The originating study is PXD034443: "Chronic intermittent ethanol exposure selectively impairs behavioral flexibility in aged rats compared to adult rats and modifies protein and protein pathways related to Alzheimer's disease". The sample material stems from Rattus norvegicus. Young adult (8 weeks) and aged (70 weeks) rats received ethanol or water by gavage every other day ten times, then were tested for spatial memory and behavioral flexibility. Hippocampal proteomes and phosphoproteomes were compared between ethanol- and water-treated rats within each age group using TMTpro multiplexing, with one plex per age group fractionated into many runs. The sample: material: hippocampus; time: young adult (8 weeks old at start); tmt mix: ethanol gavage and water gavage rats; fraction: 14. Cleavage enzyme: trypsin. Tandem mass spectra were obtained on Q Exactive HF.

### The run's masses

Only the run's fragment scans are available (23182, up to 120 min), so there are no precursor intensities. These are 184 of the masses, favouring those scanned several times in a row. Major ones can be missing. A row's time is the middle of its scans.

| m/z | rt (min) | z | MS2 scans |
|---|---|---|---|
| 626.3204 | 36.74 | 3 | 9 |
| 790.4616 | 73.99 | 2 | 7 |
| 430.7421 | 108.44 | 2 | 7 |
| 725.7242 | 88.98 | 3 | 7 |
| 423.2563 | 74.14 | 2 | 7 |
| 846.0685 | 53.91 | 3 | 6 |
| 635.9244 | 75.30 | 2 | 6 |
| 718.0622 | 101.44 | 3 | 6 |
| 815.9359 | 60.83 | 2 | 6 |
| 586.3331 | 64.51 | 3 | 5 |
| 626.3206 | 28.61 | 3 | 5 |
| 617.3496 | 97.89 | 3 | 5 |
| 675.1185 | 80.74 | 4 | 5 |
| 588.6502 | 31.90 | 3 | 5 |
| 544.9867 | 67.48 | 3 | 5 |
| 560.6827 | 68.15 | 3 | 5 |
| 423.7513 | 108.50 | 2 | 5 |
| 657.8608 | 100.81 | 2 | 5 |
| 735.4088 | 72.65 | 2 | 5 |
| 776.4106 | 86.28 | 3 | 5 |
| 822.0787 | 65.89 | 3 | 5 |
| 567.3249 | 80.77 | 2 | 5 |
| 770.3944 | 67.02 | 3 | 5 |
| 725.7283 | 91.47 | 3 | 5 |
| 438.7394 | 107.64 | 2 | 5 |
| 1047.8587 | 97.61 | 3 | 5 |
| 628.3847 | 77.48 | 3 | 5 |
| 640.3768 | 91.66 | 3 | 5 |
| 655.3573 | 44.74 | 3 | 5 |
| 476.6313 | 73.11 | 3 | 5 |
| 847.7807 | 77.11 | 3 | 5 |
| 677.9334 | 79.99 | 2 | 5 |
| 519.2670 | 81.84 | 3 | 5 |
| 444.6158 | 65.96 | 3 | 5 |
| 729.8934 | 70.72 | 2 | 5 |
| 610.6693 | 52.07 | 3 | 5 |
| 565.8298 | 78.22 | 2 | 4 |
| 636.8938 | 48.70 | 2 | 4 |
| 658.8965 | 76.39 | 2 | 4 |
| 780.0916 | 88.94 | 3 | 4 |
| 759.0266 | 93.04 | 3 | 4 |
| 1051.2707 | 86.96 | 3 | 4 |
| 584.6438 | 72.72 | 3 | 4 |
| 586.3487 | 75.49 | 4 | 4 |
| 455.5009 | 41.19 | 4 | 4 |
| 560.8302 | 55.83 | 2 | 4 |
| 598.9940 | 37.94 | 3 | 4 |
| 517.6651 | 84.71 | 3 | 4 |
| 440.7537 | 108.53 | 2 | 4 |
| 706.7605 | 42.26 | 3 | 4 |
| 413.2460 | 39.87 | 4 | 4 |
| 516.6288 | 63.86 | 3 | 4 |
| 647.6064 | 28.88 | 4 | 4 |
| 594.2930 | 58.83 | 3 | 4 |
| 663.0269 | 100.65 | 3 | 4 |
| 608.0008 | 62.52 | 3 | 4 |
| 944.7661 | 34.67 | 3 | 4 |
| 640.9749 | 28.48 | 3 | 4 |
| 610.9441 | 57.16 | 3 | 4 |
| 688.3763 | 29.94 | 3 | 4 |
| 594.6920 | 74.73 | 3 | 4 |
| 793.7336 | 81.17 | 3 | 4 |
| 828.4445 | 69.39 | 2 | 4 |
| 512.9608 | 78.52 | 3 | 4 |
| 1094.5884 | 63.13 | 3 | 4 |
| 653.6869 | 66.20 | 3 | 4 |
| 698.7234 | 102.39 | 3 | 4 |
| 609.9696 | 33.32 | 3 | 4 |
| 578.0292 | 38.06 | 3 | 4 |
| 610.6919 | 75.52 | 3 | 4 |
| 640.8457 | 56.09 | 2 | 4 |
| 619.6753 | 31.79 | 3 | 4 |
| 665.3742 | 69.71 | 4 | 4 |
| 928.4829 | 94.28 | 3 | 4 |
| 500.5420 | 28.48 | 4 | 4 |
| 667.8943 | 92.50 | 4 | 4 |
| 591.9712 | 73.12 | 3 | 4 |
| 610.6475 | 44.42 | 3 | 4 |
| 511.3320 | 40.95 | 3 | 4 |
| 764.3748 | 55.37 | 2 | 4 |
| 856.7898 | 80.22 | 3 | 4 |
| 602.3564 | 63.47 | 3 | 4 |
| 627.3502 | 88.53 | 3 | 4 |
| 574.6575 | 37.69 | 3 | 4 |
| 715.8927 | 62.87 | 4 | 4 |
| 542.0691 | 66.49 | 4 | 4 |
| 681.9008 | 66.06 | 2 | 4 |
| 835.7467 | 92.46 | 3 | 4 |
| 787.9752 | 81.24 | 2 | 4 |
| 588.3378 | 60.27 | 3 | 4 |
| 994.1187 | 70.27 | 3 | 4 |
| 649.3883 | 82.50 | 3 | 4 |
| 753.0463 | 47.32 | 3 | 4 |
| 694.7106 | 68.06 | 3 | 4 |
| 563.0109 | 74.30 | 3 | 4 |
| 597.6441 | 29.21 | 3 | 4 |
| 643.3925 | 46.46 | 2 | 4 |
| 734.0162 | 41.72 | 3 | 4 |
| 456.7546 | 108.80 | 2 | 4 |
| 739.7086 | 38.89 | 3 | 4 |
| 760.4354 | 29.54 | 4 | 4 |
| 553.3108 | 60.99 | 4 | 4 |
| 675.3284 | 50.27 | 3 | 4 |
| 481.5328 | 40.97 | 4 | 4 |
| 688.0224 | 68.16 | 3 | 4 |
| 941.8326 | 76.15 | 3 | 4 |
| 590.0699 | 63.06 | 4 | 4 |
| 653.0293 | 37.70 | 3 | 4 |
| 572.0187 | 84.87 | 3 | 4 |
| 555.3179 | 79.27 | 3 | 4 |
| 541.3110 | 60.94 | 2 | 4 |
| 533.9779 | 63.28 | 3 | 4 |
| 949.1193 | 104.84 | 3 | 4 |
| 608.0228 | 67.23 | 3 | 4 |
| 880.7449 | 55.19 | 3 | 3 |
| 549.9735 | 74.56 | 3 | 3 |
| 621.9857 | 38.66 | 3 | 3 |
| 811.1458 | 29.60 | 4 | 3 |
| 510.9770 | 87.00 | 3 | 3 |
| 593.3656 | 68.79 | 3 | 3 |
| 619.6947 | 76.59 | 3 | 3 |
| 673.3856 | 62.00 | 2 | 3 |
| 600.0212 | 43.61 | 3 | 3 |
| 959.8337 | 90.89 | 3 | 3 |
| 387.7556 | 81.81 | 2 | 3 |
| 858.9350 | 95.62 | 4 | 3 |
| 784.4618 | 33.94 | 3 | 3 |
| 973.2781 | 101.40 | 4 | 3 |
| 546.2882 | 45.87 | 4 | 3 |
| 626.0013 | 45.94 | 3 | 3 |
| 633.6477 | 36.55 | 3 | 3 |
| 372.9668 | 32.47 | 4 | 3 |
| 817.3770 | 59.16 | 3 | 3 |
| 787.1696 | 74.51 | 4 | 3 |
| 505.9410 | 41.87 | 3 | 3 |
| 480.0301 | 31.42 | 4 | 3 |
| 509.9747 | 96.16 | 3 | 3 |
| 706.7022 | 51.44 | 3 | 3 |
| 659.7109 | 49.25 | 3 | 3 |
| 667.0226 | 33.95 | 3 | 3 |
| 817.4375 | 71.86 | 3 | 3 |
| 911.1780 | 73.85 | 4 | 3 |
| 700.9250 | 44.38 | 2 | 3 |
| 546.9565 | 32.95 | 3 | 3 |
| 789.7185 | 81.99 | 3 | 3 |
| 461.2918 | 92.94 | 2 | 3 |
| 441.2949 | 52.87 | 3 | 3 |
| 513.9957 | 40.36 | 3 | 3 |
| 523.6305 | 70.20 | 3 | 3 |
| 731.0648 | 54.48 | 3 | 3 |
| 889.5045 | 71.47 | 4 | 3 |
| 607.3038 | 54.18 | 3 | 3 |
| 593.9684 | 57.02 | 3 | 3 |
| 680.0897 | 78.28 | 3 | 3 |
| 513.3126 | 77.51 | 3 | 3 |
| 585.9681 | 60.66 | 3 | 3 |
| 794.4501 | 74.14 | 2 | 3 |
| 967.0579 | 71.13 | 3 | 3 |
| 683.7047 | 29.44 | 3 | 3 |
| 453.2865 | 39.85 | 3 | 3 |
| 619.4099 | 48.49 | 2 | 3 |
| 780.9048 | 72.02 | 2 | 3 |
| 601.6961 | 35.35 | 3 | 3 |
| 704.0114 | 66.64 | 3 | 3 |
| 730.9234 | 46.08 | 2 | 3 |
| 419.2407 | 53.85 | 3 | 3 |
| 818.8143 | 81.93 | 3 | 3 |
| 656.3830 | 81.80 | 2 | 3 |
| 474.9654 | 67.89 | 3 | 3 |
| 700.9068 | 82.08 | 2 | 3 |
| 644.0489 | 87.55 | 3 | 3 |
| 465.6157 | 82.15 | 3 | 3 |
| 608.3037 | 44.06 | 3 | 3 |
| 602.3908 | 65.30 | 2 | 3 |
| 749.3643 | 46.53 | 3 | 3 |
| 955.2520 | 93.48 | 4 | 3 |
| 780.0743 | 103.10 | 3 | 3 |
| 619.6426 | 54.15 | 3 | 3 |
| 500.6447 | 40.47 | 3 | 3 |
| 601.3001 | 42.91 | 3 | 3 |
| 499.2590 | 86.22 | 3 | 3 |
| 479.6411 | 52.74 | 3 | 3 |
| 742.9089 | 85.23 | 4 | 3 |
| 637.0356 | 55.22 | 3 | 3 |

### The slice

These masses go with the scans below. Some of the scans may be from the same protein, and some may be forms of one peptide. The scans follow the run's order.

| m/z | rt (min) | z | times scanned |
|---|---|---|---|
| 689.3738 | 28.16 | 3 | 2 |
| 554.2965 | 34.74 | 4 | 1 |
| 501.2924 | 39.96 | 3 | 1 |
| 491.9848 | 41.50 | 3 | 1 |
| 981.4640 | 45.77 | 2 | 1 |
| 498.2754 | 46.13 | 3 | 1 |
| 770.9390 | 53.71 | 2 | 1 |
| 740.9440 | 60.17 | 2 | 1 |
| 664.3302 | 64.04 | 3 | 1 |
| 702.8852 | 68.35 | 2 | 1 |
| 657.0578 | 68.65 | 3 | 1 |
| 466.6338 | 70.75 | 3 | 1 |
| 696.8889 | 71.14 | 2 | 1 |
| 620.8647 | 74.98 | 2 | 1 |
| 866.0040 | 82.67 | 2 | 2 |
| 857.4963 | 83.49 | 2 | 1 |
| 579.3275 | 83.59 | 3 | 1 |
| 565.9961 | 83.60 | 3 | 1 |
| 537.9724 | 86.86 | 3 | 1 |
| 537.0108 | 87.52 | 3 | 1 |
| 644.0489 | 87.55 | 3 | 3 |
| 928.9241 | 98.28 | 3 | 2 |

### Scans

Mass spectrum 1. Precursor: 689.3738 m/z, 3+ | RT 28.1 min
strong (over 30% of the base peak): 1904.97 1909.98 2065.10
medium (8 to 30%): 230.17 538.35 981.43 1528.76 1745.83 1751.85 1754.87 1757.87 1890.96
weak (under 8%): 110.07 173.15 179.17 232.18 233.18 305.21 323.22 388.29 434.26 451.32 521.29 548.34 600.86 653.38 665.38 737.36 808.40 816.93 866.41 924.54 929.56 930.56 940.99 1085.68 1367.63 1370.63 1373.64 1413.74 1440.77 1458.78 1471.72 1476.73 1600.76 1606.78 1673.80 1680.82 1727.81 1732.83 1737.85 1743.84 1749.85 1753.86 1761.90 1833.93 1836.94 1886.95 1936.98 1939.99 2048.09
Candidate peptides:
- (tmtpro)-ESSEEDK(tmtpro)DSK(tmtpro) | 0.90
Ion assignments:
tag ion: 305.21
b1+: 434.26
y1+: 451.32
b2+: 521.29
y2+: 538.35
y5++: 600.86
y3+: 653.38
y6++: 665.38
b4+: 737.36
b9++: 808.40
y9++: 816.93
b5+: 866.41
b6+: 981.43
y4+: 1085.68
b7+: 1413.74
y7+: 1458.78
b8+: 1528.76

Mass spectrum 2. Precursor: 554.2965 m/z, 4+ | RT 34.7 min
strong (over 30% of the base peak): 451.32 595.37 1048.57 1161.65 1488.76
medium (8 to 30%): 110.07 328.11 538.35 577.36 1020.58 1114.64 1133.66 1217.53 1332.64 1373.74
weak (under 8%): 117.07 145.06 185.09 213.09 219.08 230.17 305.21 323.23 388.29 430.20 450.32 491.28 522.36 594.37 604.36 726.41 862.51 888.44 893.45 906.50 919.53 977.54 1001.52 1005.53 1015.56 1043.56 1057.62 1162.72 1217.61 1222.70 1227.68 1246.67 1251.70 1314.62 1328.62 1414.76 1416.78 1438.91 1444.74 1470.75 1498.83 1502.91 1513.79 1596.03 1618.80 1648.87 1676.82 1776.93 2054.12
Candidate peptides:
- TRGDK(tmtpro)GEIPDDMGSK(tmtpro) | 0.99
Ion assignments:
internal GS-CO: 117.07
internal GS: 145.06
internal PD-CO: 185.09
internal PD: 213.09
tag ion: 305.21
internal PDD: 328.11
b4+: 430.20
y1+: 451.32
y2+: 538.35
y3-H2O+: 577.36
y3+: 595.37
y4+: 726.41
b5+: 862.51
b6+: 919.53
a7+: 1020.58
b7+: 1048.57
a8+: 1133.66
b8+: 1161.65
b10+: 1373.74
b11-H2O+: 1470.75
b11+: 1488.76
b13+: 1676.82

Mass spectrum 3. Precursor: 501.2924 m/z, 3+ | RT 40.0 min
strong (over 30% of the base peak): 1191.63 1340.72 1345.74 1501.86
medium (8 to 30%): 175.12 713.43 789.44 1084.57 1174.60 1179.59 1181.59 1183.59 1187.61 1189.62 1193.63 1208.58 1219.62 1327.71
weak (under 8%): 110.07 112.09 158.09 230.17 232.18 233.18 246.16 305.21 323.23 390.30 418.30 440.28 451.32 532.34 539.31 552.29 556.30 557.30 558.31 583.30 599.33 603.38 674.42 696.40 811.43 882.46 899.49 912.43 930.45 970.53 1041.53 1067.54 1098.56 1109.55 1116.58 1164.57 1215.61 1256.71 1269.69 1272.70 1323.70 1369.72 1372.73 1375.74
Candidate peptides:
- (tmtpro)-ARAAGTRGAPGGR | 0.60
Ion assignments:
Imm-R-NH3: 112.09
y1-NH3+: 158.09
y1+: 175.12
tag ion: 305.21
b3+: 603.38
b4+: 674.42
b5-H2O+: 713.43
y9-NH3+: 811.43
y10-NH3+: 882.46
y10+: 899.49
y11+: 970.53
precursor+: 1501.86

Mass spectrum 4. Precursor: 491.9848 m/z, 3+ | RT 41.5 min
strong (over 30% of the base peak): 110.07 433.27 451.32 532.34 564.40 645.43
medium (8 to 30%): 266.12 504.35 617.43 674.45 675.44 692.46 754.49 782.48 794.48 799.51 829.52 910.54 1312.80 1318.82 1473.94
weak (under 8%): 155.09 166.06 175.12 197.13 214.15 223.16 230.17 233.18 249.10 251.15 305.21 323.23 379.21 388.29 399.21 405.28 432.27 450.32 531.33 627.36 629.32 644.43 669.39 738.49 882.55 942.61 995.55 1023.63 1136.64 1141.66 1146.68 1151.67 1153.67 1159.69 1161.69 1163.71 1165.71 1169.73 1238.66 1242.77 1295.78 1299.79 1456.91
Candidate peptides:
- (tmtpro)-QVLHQLK(tmtpro) | 0.99
Ion assignments:
Imm-H: 110.07
internal LH-CO: 223.16
internal LH: 251.15
internal HQ: 266.12
tag ion: 305.21
internal LHQ: 379.21
a1+: 405.28
b1+: 433.27
y1+: 451.32
a2+: 504.35
b2+: 532.34
y2+: 564.40
a3+: 617.43
b3+: 645.43
y3-H2O+: 674.45
y3-NH3+: 675.44
y3+: 692.46
a4+: 754.49
b4+: 782.48
y4+: 829.52
a5+: 882.55
b5+: 910.54
y5+: 942.61
b6+: 1023.63
precursor+: 1473.94

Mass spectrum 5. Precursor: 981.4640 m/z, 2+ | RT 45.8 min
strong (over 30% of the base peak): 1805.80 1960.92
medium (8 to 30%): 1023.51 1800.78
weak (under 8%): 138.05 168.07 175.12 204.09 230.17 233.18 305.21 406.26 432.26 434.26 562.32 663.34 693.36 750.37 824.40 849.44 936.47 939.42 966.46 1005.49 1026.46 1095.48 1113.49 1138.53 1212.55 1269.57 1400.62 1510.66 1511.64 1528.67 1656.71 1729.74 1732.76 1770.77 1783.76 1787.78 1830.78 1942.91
Candidate peptides:
- (tmtpro)-EQMMN(deam)SSVSSGSGSLR | 0.99
Ion assignments:
y1+: 175.12
tag ion: 305.21
a1+: 406.26
y4+: 432.26
b1+: 434.26
b2+: 562.32
y7+: 663.34
b3+: 693.36
y8+: 750.37
b4+: 824.40
y9+: 849.44
y10+: 936.47
b5+: 939.42
y11-H2O+: 1005.49
y11+: 1023.51
b6+: 1026.46
b7-H2O+: 1095.48
b7+: 1113.49
y12+: 1138.53
b8+: 1212.55
y13+: 1269.57
y14+: 1400.62
y15-H2O+: 1510.66
y15-NH3+: 1511.64
y15+: 1528.67
b14-H2O+: 1656.71
b15-NH3+: 1770.77

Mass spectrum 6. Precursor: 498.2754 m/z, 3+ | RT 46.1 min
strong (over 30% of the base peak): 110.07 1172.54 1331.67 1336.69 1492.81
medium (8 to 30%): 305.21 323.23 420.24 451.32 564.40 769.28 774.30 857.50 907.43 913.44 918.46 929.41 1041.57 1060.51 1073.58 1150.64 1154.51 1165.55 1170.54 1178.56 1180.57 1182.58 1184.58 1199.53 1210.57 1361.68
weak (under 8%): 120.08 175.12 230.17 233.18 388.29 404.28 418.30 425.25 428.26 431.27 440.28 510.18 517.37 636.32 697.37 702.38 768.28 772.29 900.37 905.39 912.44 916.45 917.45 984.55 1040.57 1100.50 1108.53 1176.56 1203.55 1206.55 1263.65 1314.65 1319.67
Candidate peptides:
- (tmtpro)-DSEGVDIK(tmtpro), carrying a sodium ion in place of a proton (+21.982 Da) at an undetermined site | 0.35
Ion assignments:
tag ion: 305.21
b1+: 420.24
y1+: 451.32
y2+: 564.40
b3+: 636.32
y5+: 857.50
b6+: 929.41
y7+: 1073.58
precursor+: 1492.81

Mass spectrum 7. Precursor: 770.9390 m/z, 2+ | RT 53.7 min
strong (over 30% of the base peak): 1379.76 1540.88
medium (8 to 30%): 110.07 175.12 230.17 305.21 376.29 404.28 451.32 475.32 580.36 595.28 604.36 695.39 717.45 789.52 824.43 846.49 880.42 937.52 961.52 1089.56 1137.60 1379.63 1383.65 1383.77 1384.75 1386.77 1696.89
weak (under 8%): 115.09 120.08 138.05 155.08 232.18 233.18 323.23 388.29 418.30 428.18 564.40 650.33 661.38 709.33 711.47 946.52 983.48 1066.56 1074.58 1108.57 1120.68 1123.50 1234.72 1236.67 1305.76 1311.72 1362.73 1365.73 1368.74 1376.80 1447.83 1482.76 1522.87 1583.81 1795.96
Candidate peptides:
- (tmtpro)-VAELEDEK(tmtpro) | 0.99
Ion assignments:
tag ion: 305.21
a1+: 376.29
b1+: 404.28
y1+: 451.32
b2+: 475.32
y2+: 580.36
b3+: 604.36
y3+: 695.39
b4+: 717.45
y4+: 824.43
b5+: 846.49
y5+: 937.52
b6+: 961.52
y6+: 1066.56
y7+: 1137.60
precursor+: 1540.88
Likely also present: (tmtpro)-LQDGLDQYER (2+, m/z 770.90): y1+ 175.12, y4+ 595.28, b3+ 661.38, y7+ 880.42, b6+ 946.52, b7+ 1074.58, y9+ 1123.50

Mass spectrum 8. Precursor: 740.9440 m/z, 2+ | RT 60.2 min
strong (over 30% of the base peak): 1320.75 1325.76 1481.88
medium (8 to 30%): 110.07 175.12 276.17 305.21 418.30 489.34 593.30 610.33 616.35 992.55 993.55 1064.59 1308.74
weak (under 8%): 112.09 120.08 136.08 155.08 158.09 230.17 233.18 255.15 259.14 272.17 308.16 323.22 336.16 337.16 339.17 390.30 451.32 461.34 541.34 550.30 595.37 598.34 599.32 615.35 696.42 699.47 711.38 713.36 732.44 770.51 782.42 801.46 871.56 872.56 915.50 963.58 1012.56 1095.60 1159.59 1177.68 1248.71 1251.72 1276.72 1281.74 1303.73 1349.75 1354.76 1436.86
Candidate peptides:
- (tmtpro)-LAPLATPPGSPR | 0.99
Ion assignments:
Imm-R-NH3: 112.09
y1-NH3+: 158.09
y1+: 175.12
y2-NH3+: 255.15
y2+: 272.17
tag ion: 305.21
internal PPGS: 339.17
a1+: 390.30
b1+: 418.30
a2+: 461.34
b2+: 489.34
y6-NH3+: 593.30
y6+: 610.33
b4+: 699.47
y7+: 711.38
b5+: 770.51
y8+: 782.42
b6+: 871.56
b6+ iso1: 872.56
y10+: 992.55

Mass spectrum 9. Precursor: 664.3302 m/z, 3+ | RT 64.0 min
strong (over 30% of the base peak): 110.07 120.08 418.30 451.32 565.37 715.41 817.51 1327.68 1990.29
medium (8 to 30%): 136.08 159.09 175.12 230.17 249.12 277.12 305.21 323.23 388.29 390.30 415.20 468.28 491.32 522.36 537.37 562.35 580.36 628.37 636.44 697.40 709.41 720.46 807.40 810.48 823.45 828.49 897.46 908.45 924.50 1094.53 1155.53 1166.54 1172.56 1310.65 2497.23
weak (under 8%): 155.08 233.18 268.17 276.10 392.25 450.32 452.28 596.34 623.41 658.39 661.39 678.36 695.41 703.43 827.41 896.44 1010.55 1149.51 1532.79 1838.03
Candidate peptides:
- (tmtpro)-LGLDSEEDYYTPQR isolated at M+1 | 0.45
- (tmtpro)-YQNGEWTEEQVFR isolated at M+1 | 0.30
Ion assignments (top candidate):
Imm-Y: 136.08
y1+: 175.12
tag ion: 305.21
a1+: 390.30
b1+: 418.30
b4+: 703.43
y6+: 827.41

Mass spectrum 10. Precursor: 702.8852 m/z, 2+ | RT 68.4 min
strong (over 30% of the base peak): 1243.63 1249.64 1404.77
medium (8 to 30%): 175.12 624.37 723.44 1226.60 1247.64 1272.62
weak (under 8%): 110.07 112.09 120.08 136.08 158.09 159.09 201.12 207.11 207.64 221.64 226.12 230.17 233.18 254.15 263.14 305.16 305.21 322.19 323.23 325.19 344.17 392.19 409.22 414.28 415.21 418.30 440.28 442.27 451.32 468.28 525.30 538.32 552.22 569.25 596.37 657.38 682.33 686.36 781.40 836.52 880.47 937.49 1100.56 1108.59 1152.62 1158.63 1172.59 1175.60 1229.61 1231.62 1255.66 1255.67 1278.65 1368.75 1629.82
Candidate peptides:
- (tmtpro)-YGVVIC(cam)SFR | 0.99
Ion assignments:
Imm-R-NH3: 112.09
Imm-F: 120.08
Imm-Y: 136.08
y1-NH3+: 158.09
y1+: 175.12
y2-NH3+: 305.16
tag ion: 305.21
y2+: 322.19
y3-NH3+: 392.19
y3+: 409.22
a1+: 440.28
b1+: 468.28
b2+: 525.30
y4-NH3+: 552.22
y4+: 569.25
a3+: 596.37
b3+: 624.37
y5+: 682.33
b4+: 723.44
y6+: 781.40
b5+: 836.52
y7+: 880.47
y8+: 937.49
precursor+: 1404.77

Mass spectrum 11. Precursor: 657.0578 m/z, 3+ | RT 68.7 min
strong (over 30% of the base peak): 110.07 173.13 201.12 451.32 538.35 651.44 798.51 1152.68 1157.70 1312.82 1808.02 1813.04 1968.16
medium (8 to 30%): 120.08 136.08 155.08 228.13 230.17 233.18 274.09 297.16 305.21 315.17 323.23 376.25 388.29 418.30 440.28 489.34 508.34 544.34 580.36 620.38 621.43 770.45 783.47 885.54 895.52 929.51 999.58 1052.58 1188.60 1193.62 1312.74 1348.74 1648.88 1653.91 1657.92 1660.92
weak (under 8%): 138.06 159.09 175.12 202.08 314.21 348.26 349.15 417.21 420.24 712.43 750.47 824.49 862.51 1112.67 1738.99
Candidate peptides:
- (tmtpro)-DK(tmtpro)FSFDLGK(tmtpro) | 0.90
Ion assignments:
Imm-F: 120.08
tag ion: 305.21
b1+: 420.24
y1+: 451.32
y2+: 508.34
y3+: 621.43
b6+: 1348.74

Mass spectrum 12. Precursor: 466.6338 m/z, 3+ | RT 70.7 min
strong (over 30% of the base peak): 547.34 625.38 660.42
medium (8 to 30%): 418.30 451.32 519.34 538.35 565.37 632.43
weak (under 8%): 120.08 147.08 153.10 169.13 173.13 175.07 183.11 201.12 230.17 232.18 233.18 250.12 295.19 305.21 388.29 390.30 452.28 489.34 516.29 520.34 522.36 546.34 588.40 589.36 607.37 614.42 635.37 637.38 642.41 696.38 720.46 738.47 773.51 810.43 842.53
Candidate peptides:
- (tmtpro)-LEILSSK(tmtpro) | 0.99
Ion assignments:
internal SS-CO: 147.08
internal LS-CO: 173.13
internal SS: 175.07
internal LS-H2O: 183.11
internal LS: 201.12
tag ion: 305.21
a1+: 390.30
b1+: 418.30
y1+: 451.32
a2+: 519.34
y2-H2O+: 520.34
y2+: 538.35
b2+: 547.34
y3-H2O+: 607.37
y3+: 625.38
a3+: 632.43
b3-H2O+: 642.41
b3+: 660.42
y4-H2O+: 720.46
y4+: 738.47
b4+: 773.51
b5-H2O+: 842.53

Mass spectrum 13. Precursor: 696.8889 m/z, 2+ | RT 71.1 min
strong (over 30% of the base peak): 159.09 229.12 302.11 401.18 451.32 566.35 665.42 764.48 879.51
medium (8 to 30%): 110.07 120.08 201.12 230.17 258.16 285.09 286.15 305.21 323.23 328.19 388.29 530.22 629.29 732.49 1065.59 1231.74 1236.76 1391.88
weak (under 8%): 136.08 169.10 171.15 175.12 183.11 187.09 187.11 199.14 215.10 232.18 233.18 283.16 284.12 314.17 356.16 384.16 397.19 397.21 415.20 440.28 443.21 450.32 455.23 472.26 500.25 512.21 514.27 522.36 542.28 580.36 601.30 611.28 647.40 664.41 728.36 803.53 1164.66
Candidate peptides:
- VEVWDVVDK(tmtpro) | 0.99
Ion assignments:
Imm-W: 159.09
internal VV-CO: 171.15
internal DV-CO: 187.11
internal VV: 199.14
a2+: 201.12
internal DV: 215.10
b2+: 229.12
internal VW-CO: 258.16
internal VW: 286.15
internal WD: 302.11
tag ion: 305.21
internal DVV: 314.17
b3+: 328.19
internal EVW-H2O: 397.19
internal VWD: 401.18
internal EVW: 415.20
y1+: 451.32
internal VWDV: 500.25
b4+: 514.27
internal EVWD: 530.22
y2+: 566.35
a5+: 601.30
b5-H2O+: 611.28
b5+: 629.29
y3-H2O+: 647.40
y3+: 665.42
b6+: 728.36
y4+: 764.48
y5+: 879.51
y6+: 1065.59
y7+: 1164.66

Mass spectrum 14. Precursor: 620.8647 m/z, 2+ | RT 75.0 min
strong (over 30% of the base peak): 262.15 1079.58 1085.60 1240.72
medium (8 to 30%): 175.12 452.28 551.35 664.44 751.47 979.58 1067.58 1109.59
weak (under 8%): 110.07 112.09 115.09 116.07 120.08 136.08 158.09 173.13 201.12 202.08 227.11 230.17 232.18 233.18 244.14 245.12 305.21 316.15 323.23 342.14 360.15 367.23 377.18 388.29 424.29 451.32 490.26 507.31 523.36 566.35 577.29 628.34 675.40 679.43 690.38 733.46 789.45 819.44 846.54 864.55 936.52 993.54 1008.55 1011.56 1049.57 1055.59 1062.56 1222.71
Candidate peptides:
- (tmtpro)-FVLSLDSR | 0.99
Ion assignments:
Imm-R-NH3: 112.09
Imm-F: 120.08
y1-NH3+: 158.09
y1+: 175.12
y2-H2O+: 244.14
y2-NH3+: 245.12
y2+: 262.15
tag ion: 305.21
internal SLD: 316.15
y3-NH3+: 360.15
y3+: 377.18
a1+: 424.29
b1+: 452.28
y4+: 490.26
a2+: 523.36
b2+: 551.35
y5+: 577.29
b3+: 664.44
y6+: 690.38
b4-H2O+: 733.46
b4+: 751.47
y7+: 789.45
b5-H2O+: 846.54
b5+: 864.55
b6+: 979.58
precursor+: 1240.72

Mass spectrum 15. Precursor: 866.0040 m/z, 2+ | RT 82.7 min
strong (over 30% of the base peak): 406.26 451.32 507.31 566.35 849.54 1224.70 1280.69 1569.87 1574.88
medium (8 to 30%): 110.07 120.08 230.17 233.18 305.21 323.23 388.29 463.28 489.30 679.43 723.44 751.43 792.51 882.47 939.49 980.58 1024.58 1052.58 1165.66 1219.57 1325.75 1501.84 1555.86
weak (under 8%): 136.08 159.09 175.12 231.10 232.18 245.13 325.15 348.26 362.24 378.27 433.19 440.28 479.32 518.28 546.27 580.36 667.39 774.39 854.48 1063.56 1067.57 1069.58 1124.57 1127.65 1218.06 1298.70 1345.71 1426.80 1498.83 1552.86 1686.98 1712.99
Candidate peptides:
- (tmtpro)-TTPFMGIIDK(tmtpro) | 0.99
Ion assignments:
Imm-F: 120.08
internal PF: 245.13
tag ion: 305.21
a1+: 378.27
b1+: 406.26
internal PFMG: 433.19
y1+: 451.32
a2+: 479.32
b2-H2O+: 489.30
b2+: 507.31
internal PFMGI: 546.27
y2+: 566.35
y3+: 679.43
a4+: 723.44
b4+: 751.43
y4+: 792.51
y5+: 849.54
a5+: 854.48
b5+: 882.47
b6+: 939.49
y6+: 980.58
a7+: 1024.58
b7+: 1052.58
y7+: 1127.65
b8+: 1165.66
y8+: 1224.70
b9+: 1280.69
y9+: 1325.75

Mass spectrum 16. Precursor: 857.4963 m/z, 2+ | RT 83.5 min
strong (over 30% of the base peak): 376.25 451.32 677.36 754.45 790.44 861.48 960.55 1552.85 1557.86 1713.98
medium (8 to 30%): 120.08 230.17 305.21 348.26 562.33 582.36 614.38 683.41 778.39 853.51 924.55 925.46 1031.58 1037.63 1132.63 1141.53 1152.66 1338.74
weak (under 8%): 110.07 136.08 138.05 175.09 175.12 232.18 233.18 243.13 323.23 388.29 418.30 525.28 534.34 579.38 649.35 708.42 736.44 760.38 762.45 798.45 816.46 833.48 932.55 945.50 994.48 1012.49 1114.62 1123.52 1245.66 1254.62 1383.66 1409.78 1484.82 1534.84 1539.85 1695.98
Candidate peptides:
- (tmtpro)-AWDIAVATMK(tmtpro) | 0.99
Ion assignments:
tag ion: 305.21
a1+: 348.26
b1+: 376.25
y1+: 451.32
a2+: 534.34
b2+: 562.33
y2+: 582.36
b3+: 677.36
y3+: 683.41
y4-H2O+: 736.44
y4+: 754.45
a4+: 762.45
b4+: 790.44
a5+: 833.48
y5+: 853.51
b5+: 861.48
y6+: 924.55
a6+: 932.55
b6+: 960.55
b7+: 1031.58
y7+: 1037.63
b8-H2O+: 1114.62
b8+: 1132.63
y8+: 1152.66
b9-H2O+: 1245.66
y9+: 1338.74
precursor+: 1713.98

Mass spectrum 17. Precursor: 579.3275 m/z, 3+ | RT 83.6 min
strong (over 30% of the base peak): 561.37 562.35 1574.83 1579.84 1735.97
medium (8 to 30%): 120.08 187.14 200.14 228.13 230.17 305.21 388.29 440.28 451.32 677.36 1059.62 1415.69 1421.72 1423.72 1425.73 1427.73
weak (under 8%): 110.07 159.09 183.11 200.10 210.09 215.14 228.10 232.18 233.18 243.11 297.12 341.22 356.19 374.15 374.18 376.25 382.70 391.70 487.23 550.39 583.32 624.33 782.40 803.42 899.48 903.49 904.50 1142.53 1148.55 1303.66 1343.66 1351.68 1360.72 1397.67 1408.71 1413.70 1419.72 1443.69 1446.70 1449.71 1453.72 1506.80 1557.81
Candidate peptides: no reliable match

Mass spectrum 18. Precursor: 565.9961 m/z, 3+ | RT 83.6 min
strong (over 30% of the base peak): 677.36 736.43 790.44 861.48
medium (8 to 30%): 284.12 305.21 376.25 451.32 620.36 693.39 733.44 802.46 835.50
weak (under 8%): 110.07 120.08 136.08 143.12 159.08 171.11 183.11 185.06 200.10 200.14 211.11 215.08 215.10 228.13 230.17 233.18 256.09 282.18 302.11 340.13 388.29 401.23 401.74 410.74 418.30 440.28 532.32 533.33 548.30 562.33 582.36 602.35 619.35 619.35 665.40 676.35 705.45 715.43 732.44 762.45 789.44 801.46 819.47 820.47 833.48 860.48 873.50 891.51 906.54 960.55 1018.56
Against scan 16, this peptide measures about 18.01 Da lighter. The peaks in common include that scan's b1+, b2+, b3+, b4+, b5+, b6+, y1+ and y2+. Shifted by that mass: scan 16's y3+ to 665.40, y4+ to 736.43, y5+ to 835.50, y6+ to 906.54.
Candidate peptides:
- (tmtpro)-AWDIAVAT(-h2o)MK(tmtpro) | 0.90
Ion assignments:
internal AV-CO: 143.12
internal AV: 171.11
internal T(-h2o)M: 215.08
internal WD: 302.11
tag ion: 305.21
b1+: 376.25
y1+: 451.32
b2+: 562.33
y2+: 582.36
y3+: 665.40
b3+: 677.36
y4+: 736.43
a4+: 762.45
b4+: 790.44
a5+: 833.48
y5+: 835.50
b5+: 861.48
y6+: 906.54
b6+: 960.55

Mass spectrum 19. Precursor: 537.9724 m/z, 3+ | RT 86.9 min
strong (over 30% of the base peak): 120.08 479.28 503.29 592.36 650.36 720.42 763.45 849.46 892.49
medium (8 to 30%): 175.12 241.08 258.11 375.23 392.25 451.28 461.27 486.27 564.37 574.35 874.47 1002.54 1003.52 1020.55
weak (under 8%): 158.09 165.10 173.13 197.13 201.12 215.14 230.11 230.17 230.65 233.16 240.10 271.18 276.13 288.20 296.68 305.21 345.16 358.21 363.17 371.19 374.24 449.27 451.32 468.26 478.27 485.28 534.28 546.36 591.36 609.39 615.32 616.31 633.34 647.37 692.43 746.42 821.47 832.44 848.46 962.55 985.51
Candidate peptides:
- (tmtpro)-SSIQELFQSIR | 0.99
Ion assignments:
Imm-F: 120.08
y1-NH3+: 158.09
internal SI-CO: 173.13
y1+: 175.12
internal SI: 201.12
internal QE-CO: 230.11
internal QE-H2O: 240.10
internal QE: 258.11
y2-NH3+: 271.18
internal FQ: 276.13
y2+: 288.20
tag ion: 305.21
internal FQS-H2O: 345.16
y3-NH3+: 358.21
internal FQS: 363.17
internal IQE: 371.19
y3+: 375.23
b1+: 392.25
a2+: 451.28
b2-H2O+: 461.27
b2+: 479.28
y4-H2O+: 485.28
y4-NH3+: 486.27
y4+: 503.29
a3+: 564.37
b3-H2O+: 574.35
b3+: 592.36
y5-NH3+: 633.34
y5+: 650.36
a4+: 692.43
b4+: 720.42
y6-NH3+: 746.42
y6+: 763.45
a5+: 821.47
b5-NH3+: 832.44
b5+: 849.46
y7-H2O+: 874.47
y7+: 892.49
b6+: 962.55
y8-H2O+: 1002.54
y8-NH3+: 1003.52
y8+: 1020.55

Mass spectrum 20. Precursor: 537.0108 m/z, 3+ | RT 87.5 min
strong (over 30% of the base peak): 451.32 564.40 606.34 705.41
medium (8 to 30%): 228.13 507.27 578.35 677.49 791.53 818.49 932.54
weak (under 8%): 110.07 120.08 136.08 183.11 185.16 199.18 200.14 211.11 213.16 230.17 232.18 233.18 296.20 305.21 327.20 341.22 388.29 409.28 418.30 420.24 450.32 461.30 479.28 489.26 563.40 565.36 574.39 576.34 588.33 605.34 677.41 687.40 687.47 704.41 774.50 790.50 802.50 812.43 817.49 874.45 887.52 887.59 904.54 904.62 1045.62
Candidate peptides:
- (tmtpro)-DSVVLNLLK(tmtpro) | 0.99
Ion assignments:
internal VL-CO: 185.16
internal LN-CO: 200.14
internal VL: 213.16
internal LN: 228.13
tag ion: 305.21
internal VLN: 327.20
internal LNL: 341.22
b1+: 420.24
y1+: 451.32
a2+: 479.28
b2-H2O+: 489.26
b2+: 507.27
y2+: 564.40
a3+: 578.35
b3-H2O+: 588.33
b3+: 606.34
a4+: 677.41
y3+: 677.49
b4-H2O+: 687.40
b4+: 705.41
y4-NH3+: 774.50
a5+: 790.50
y4+: 791.53
b5+: 818.49
y5-NH3+: 887.59
a6+: 904.54
y5+: 904.62
b6+: 932.54
b7+: 1045.62

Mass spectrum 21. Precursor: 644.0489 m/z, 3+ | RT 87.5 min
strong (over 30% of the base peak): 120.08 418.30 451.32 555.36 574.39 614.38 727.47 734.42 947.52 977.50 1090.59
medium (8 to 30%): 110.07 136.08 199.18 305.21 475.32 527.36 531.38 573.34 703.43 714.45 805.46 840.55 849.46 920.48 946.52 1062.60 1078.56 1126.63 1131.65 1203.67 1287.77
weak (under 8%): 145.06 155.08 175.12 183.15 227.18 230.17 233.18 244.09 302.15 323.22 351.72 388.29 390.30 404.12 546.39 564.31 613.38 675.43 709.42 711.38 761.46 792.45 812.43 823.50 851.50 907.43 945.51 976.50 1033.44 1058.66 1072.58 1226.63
Candidate peptides:
- (tmtpro)-LGVC(cam)AN(deam)GLLIYK(tmtpro) | 0.99
Ion assignments:
Imm-Y: 136.08
internal LL-CO: 199.18
internal LL: 227.18
internal AN(deam)G: 244.09
tag ion: 305.21
a1+: 390.30
internal C(cam)AN(deam)G: 404.12
b1+: 418.30
y1+: 451.32
b2+: 475.32
a3+: 546.39
b3+: 574.39
y2+: 614.38
y3+: 727.47
b4+: 734.42
b5+: 805.46
y4+: 840.55
b6+: 920.48
b7+: 977.50
a8+: 1062.60
b8-H2O+: 1072.58
b8+: 1090.59
b9+: 1203.67

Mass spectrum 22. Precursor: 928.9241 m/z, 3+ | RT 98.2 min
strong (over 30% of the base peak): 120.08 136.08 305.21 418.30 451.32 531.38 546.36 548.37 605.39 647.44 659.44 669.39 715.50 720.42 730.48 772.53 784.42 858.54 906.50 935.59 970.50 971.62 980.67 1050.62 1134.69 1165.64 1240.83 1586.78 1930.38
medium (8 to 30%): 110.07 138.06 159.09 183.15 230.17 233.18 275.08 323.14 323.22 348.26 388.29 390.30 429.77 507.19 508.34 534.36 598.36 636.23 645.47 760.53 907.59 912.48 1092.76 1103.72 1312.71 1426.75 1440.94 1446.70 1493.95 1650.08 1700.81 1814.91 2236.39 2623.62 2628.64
Candidate peptides:
- (tmtpro)-LQIAQLYPISIFIK(tmtpro)PK(tmtpro) | 0.99
Ion assignments:
Imm-F: 120.08
Imm-Y: 136.08
tag ion: 305.21
a1+: 390.30
b1+: 418.30
y1+: 451.32
b2+: 546.36
y2+: 548.37
b3+: 659.44
b4+: 730.48
b5+: 858.54
b6+: 971.62
y3+: 980.67
b7+: 1134.69
y5+: 1240.83
y7+: 1440.94

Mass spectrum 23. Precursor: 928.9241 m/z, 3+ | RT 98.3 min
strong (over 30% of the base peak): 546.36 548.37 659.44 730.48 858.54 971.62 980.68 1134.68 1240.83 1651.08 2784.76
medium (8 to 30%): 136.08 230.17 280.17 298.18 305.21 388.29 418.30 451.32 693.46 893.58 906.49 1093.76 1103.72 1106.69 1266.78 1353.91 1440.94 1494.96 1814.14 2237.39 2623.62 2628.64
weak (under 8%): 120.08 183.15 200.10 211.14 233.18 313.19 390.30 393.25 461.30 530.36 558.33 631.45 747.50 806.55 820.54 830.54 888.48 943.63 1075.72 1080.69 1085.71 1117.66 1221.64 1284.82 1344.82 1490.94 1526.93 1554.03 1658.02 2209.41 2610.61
Same precursor as scan 22 and at about the same time. Recurring here: scan 22's b5+, b6+, b7+, y1+, y2+, y3+, y5+ and y7+.
Candidate peptides:
- (tmtpro)-LQIAQLYPISIFIK(tmtpro)PK(tmtpro) | 0.99
Ion assignments:
Imm-F: 120.08
Imm-Y: 136.08
internal PI-CO: 183.15
internal AQ: 200.10
internal PI: 211.14
internal PIS-H2O: 280.17
internal PIS: 298.18
tag ion: 305.21
internal QIA: 313.19
a1+: 390.30
b1+: 418.30
y1+: 451.32
y2-H2O+: 530.36
b2+: 546.36
y2+: 548.37
internal PISIF: 558.33
a3+: 631.45
b3+: 659.44
internal FIK(tmtpro): 693.46
b4+: 730.48
internal IFIK(tmtpro): 806.55
a5+: 830.54
b5+: 858.54
a6+: 943.63
b6+: 971.62
y3+: 980.68
y4+: 1093.76
a7+: 1106.69
b7-NH3+: 1117.66
b7+: 1134.68
y5+: 1240.83
b9+: 1344.82
y6+: 1353.91
y7+: 1440.94
b11-H2O+: 1526.93
y8+: 1554.03
y9+: 1651.08
y10+: 1814.14
a14+: 2209.41
b14+: 2237.39
precursor+: 2784.76

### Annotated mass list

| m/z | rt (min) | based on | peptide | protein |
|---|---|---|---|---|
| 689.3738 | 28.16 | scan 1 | (tmtpro)-ESSEEDK(tmtpro)DSK(tmtpro) | Rabl6 |
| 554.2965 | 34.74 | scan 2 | TRGDK(tmtpro)GEIPDDMGSK(tmtpro) | Dlg1 |
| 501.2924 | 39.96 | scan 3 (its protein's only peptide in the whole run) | (tmtpro)-ARAAGTRGAPGGR (uncertain) | Dennd2a, if the peptide is right (rests on one peptide) |
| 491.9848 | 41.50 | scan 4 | (tmtpro)-QVLHQLK(tmtpro) | Zw10 |
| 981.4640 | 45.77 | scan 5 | (tmtpro)-EQMMN(deam)SSVSSGSGSLR | Dlg1 |
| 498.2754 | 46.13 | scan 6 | (tmtpro)-DSEGVDIK(tmtpro) with a sodium ion in place of a proton (+21.982 Da); the site is not settled (only a guess) | Epb41l2, if the peptide is right |
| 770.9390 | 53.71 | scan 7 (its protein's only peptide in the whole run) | (tmtpro)-VAELEDEK(tmtpro) | Nptx2 (rests on one peptide) |
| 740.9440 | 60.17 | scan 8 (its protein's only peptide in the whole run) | (tmtpro)-LAPLATPPGSPR | Kcnc3 (rests on one peptide) |
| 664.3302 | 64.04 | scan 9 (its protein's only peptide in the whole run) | (tmtpro)-LGLDSEEDYYTPQR isolated at M+1 (only a guess) | Nek9, if the peptide is right (rests on one peptide) |
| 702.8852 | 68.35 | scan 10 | (tmtpro)-YGVVIC(cam)SFR | Dock3 |
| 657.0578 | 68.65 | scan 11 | (tmtpro)-DK(tmtpro)FSFDLGK(tmtpro) | Fkbp4 |
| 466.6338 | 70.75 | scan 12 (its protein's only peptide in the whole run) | (tmtpro)-LEILSSK(tmtpro) | Gosr2 (rests on one peptide) |
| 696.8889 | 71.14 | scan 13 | VEVWDVVDK(tmtpro) | Rabl6 |
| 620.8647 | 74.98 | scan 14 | (tmtpro)-FVLSLDSR | Dock3 |
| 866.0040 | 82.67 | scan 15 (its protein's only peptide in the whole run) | (tmtpro)-TTPFMGIIDK(tmtpro) | Tanc2 (rests on one peptide) |
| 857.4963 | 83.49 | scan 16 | (tmtpro)-AWDIAVATMK(tmtpro) | Fkbp4 |
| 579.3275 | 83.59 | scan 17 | unknown | - |
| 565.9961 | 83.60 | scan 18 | (tmtpro)-AWDIAVAT(-h2o)MK(tmtpro) | Fkbp4 |
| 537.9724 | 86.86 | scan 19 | (tmtpro)-SSIQELFQSIR | Dock3 |
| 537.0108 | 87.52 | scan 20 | (tmtpro)-DSVVLNLLK(tmtpro) | Zw10 |
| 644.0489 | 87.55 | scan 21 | (tmtpro)-LGVC(cam)AN(deam)GLLIYK(tmtpro) | Epb41l2 |
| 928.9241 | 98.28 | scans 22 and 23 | (tmtpro)-LQIAQLYPISIFIK(tmtpro)PK(tmtpro) | Dlg1 |

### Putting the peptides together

- Scans 1 and 13: 2 peptides of Rab-like protein 6 (Rabl6, A6JT87). These scans cover residues 96-104 and 642-651 of its 731 residues.
- Scans 2, 5, 22 and 23: 3 peptides of Discs large MAGUK scaffold protein 1 (Dlg1, A0A8I6GMS2). These scans cover residues 479-494, 581-595 and 748-763 of its 834 residues.
- Scans 4 and 20: 2 peptides of Centromere/kinetochore protein zw10 homolog (Zw10, Q4V8C2). These scans cover residues 102-110 and 626-632 of its 777 residues.
- Scans 10, 14 and 19: 3 peptides of Dedicator of cyto-kinesis 3 (Dock3, F1M4N6). These scans cover residues 10-18 and 758-776 of its 2071 residues.
- Scans 11, 16 and 18: 2 peptides of Peptidyl-prolyl cis-trans isomerase FKBP4 (Fkbp4, Q9QVC8). These scans cover residues 75-83 and 89-98 of its 458 residues.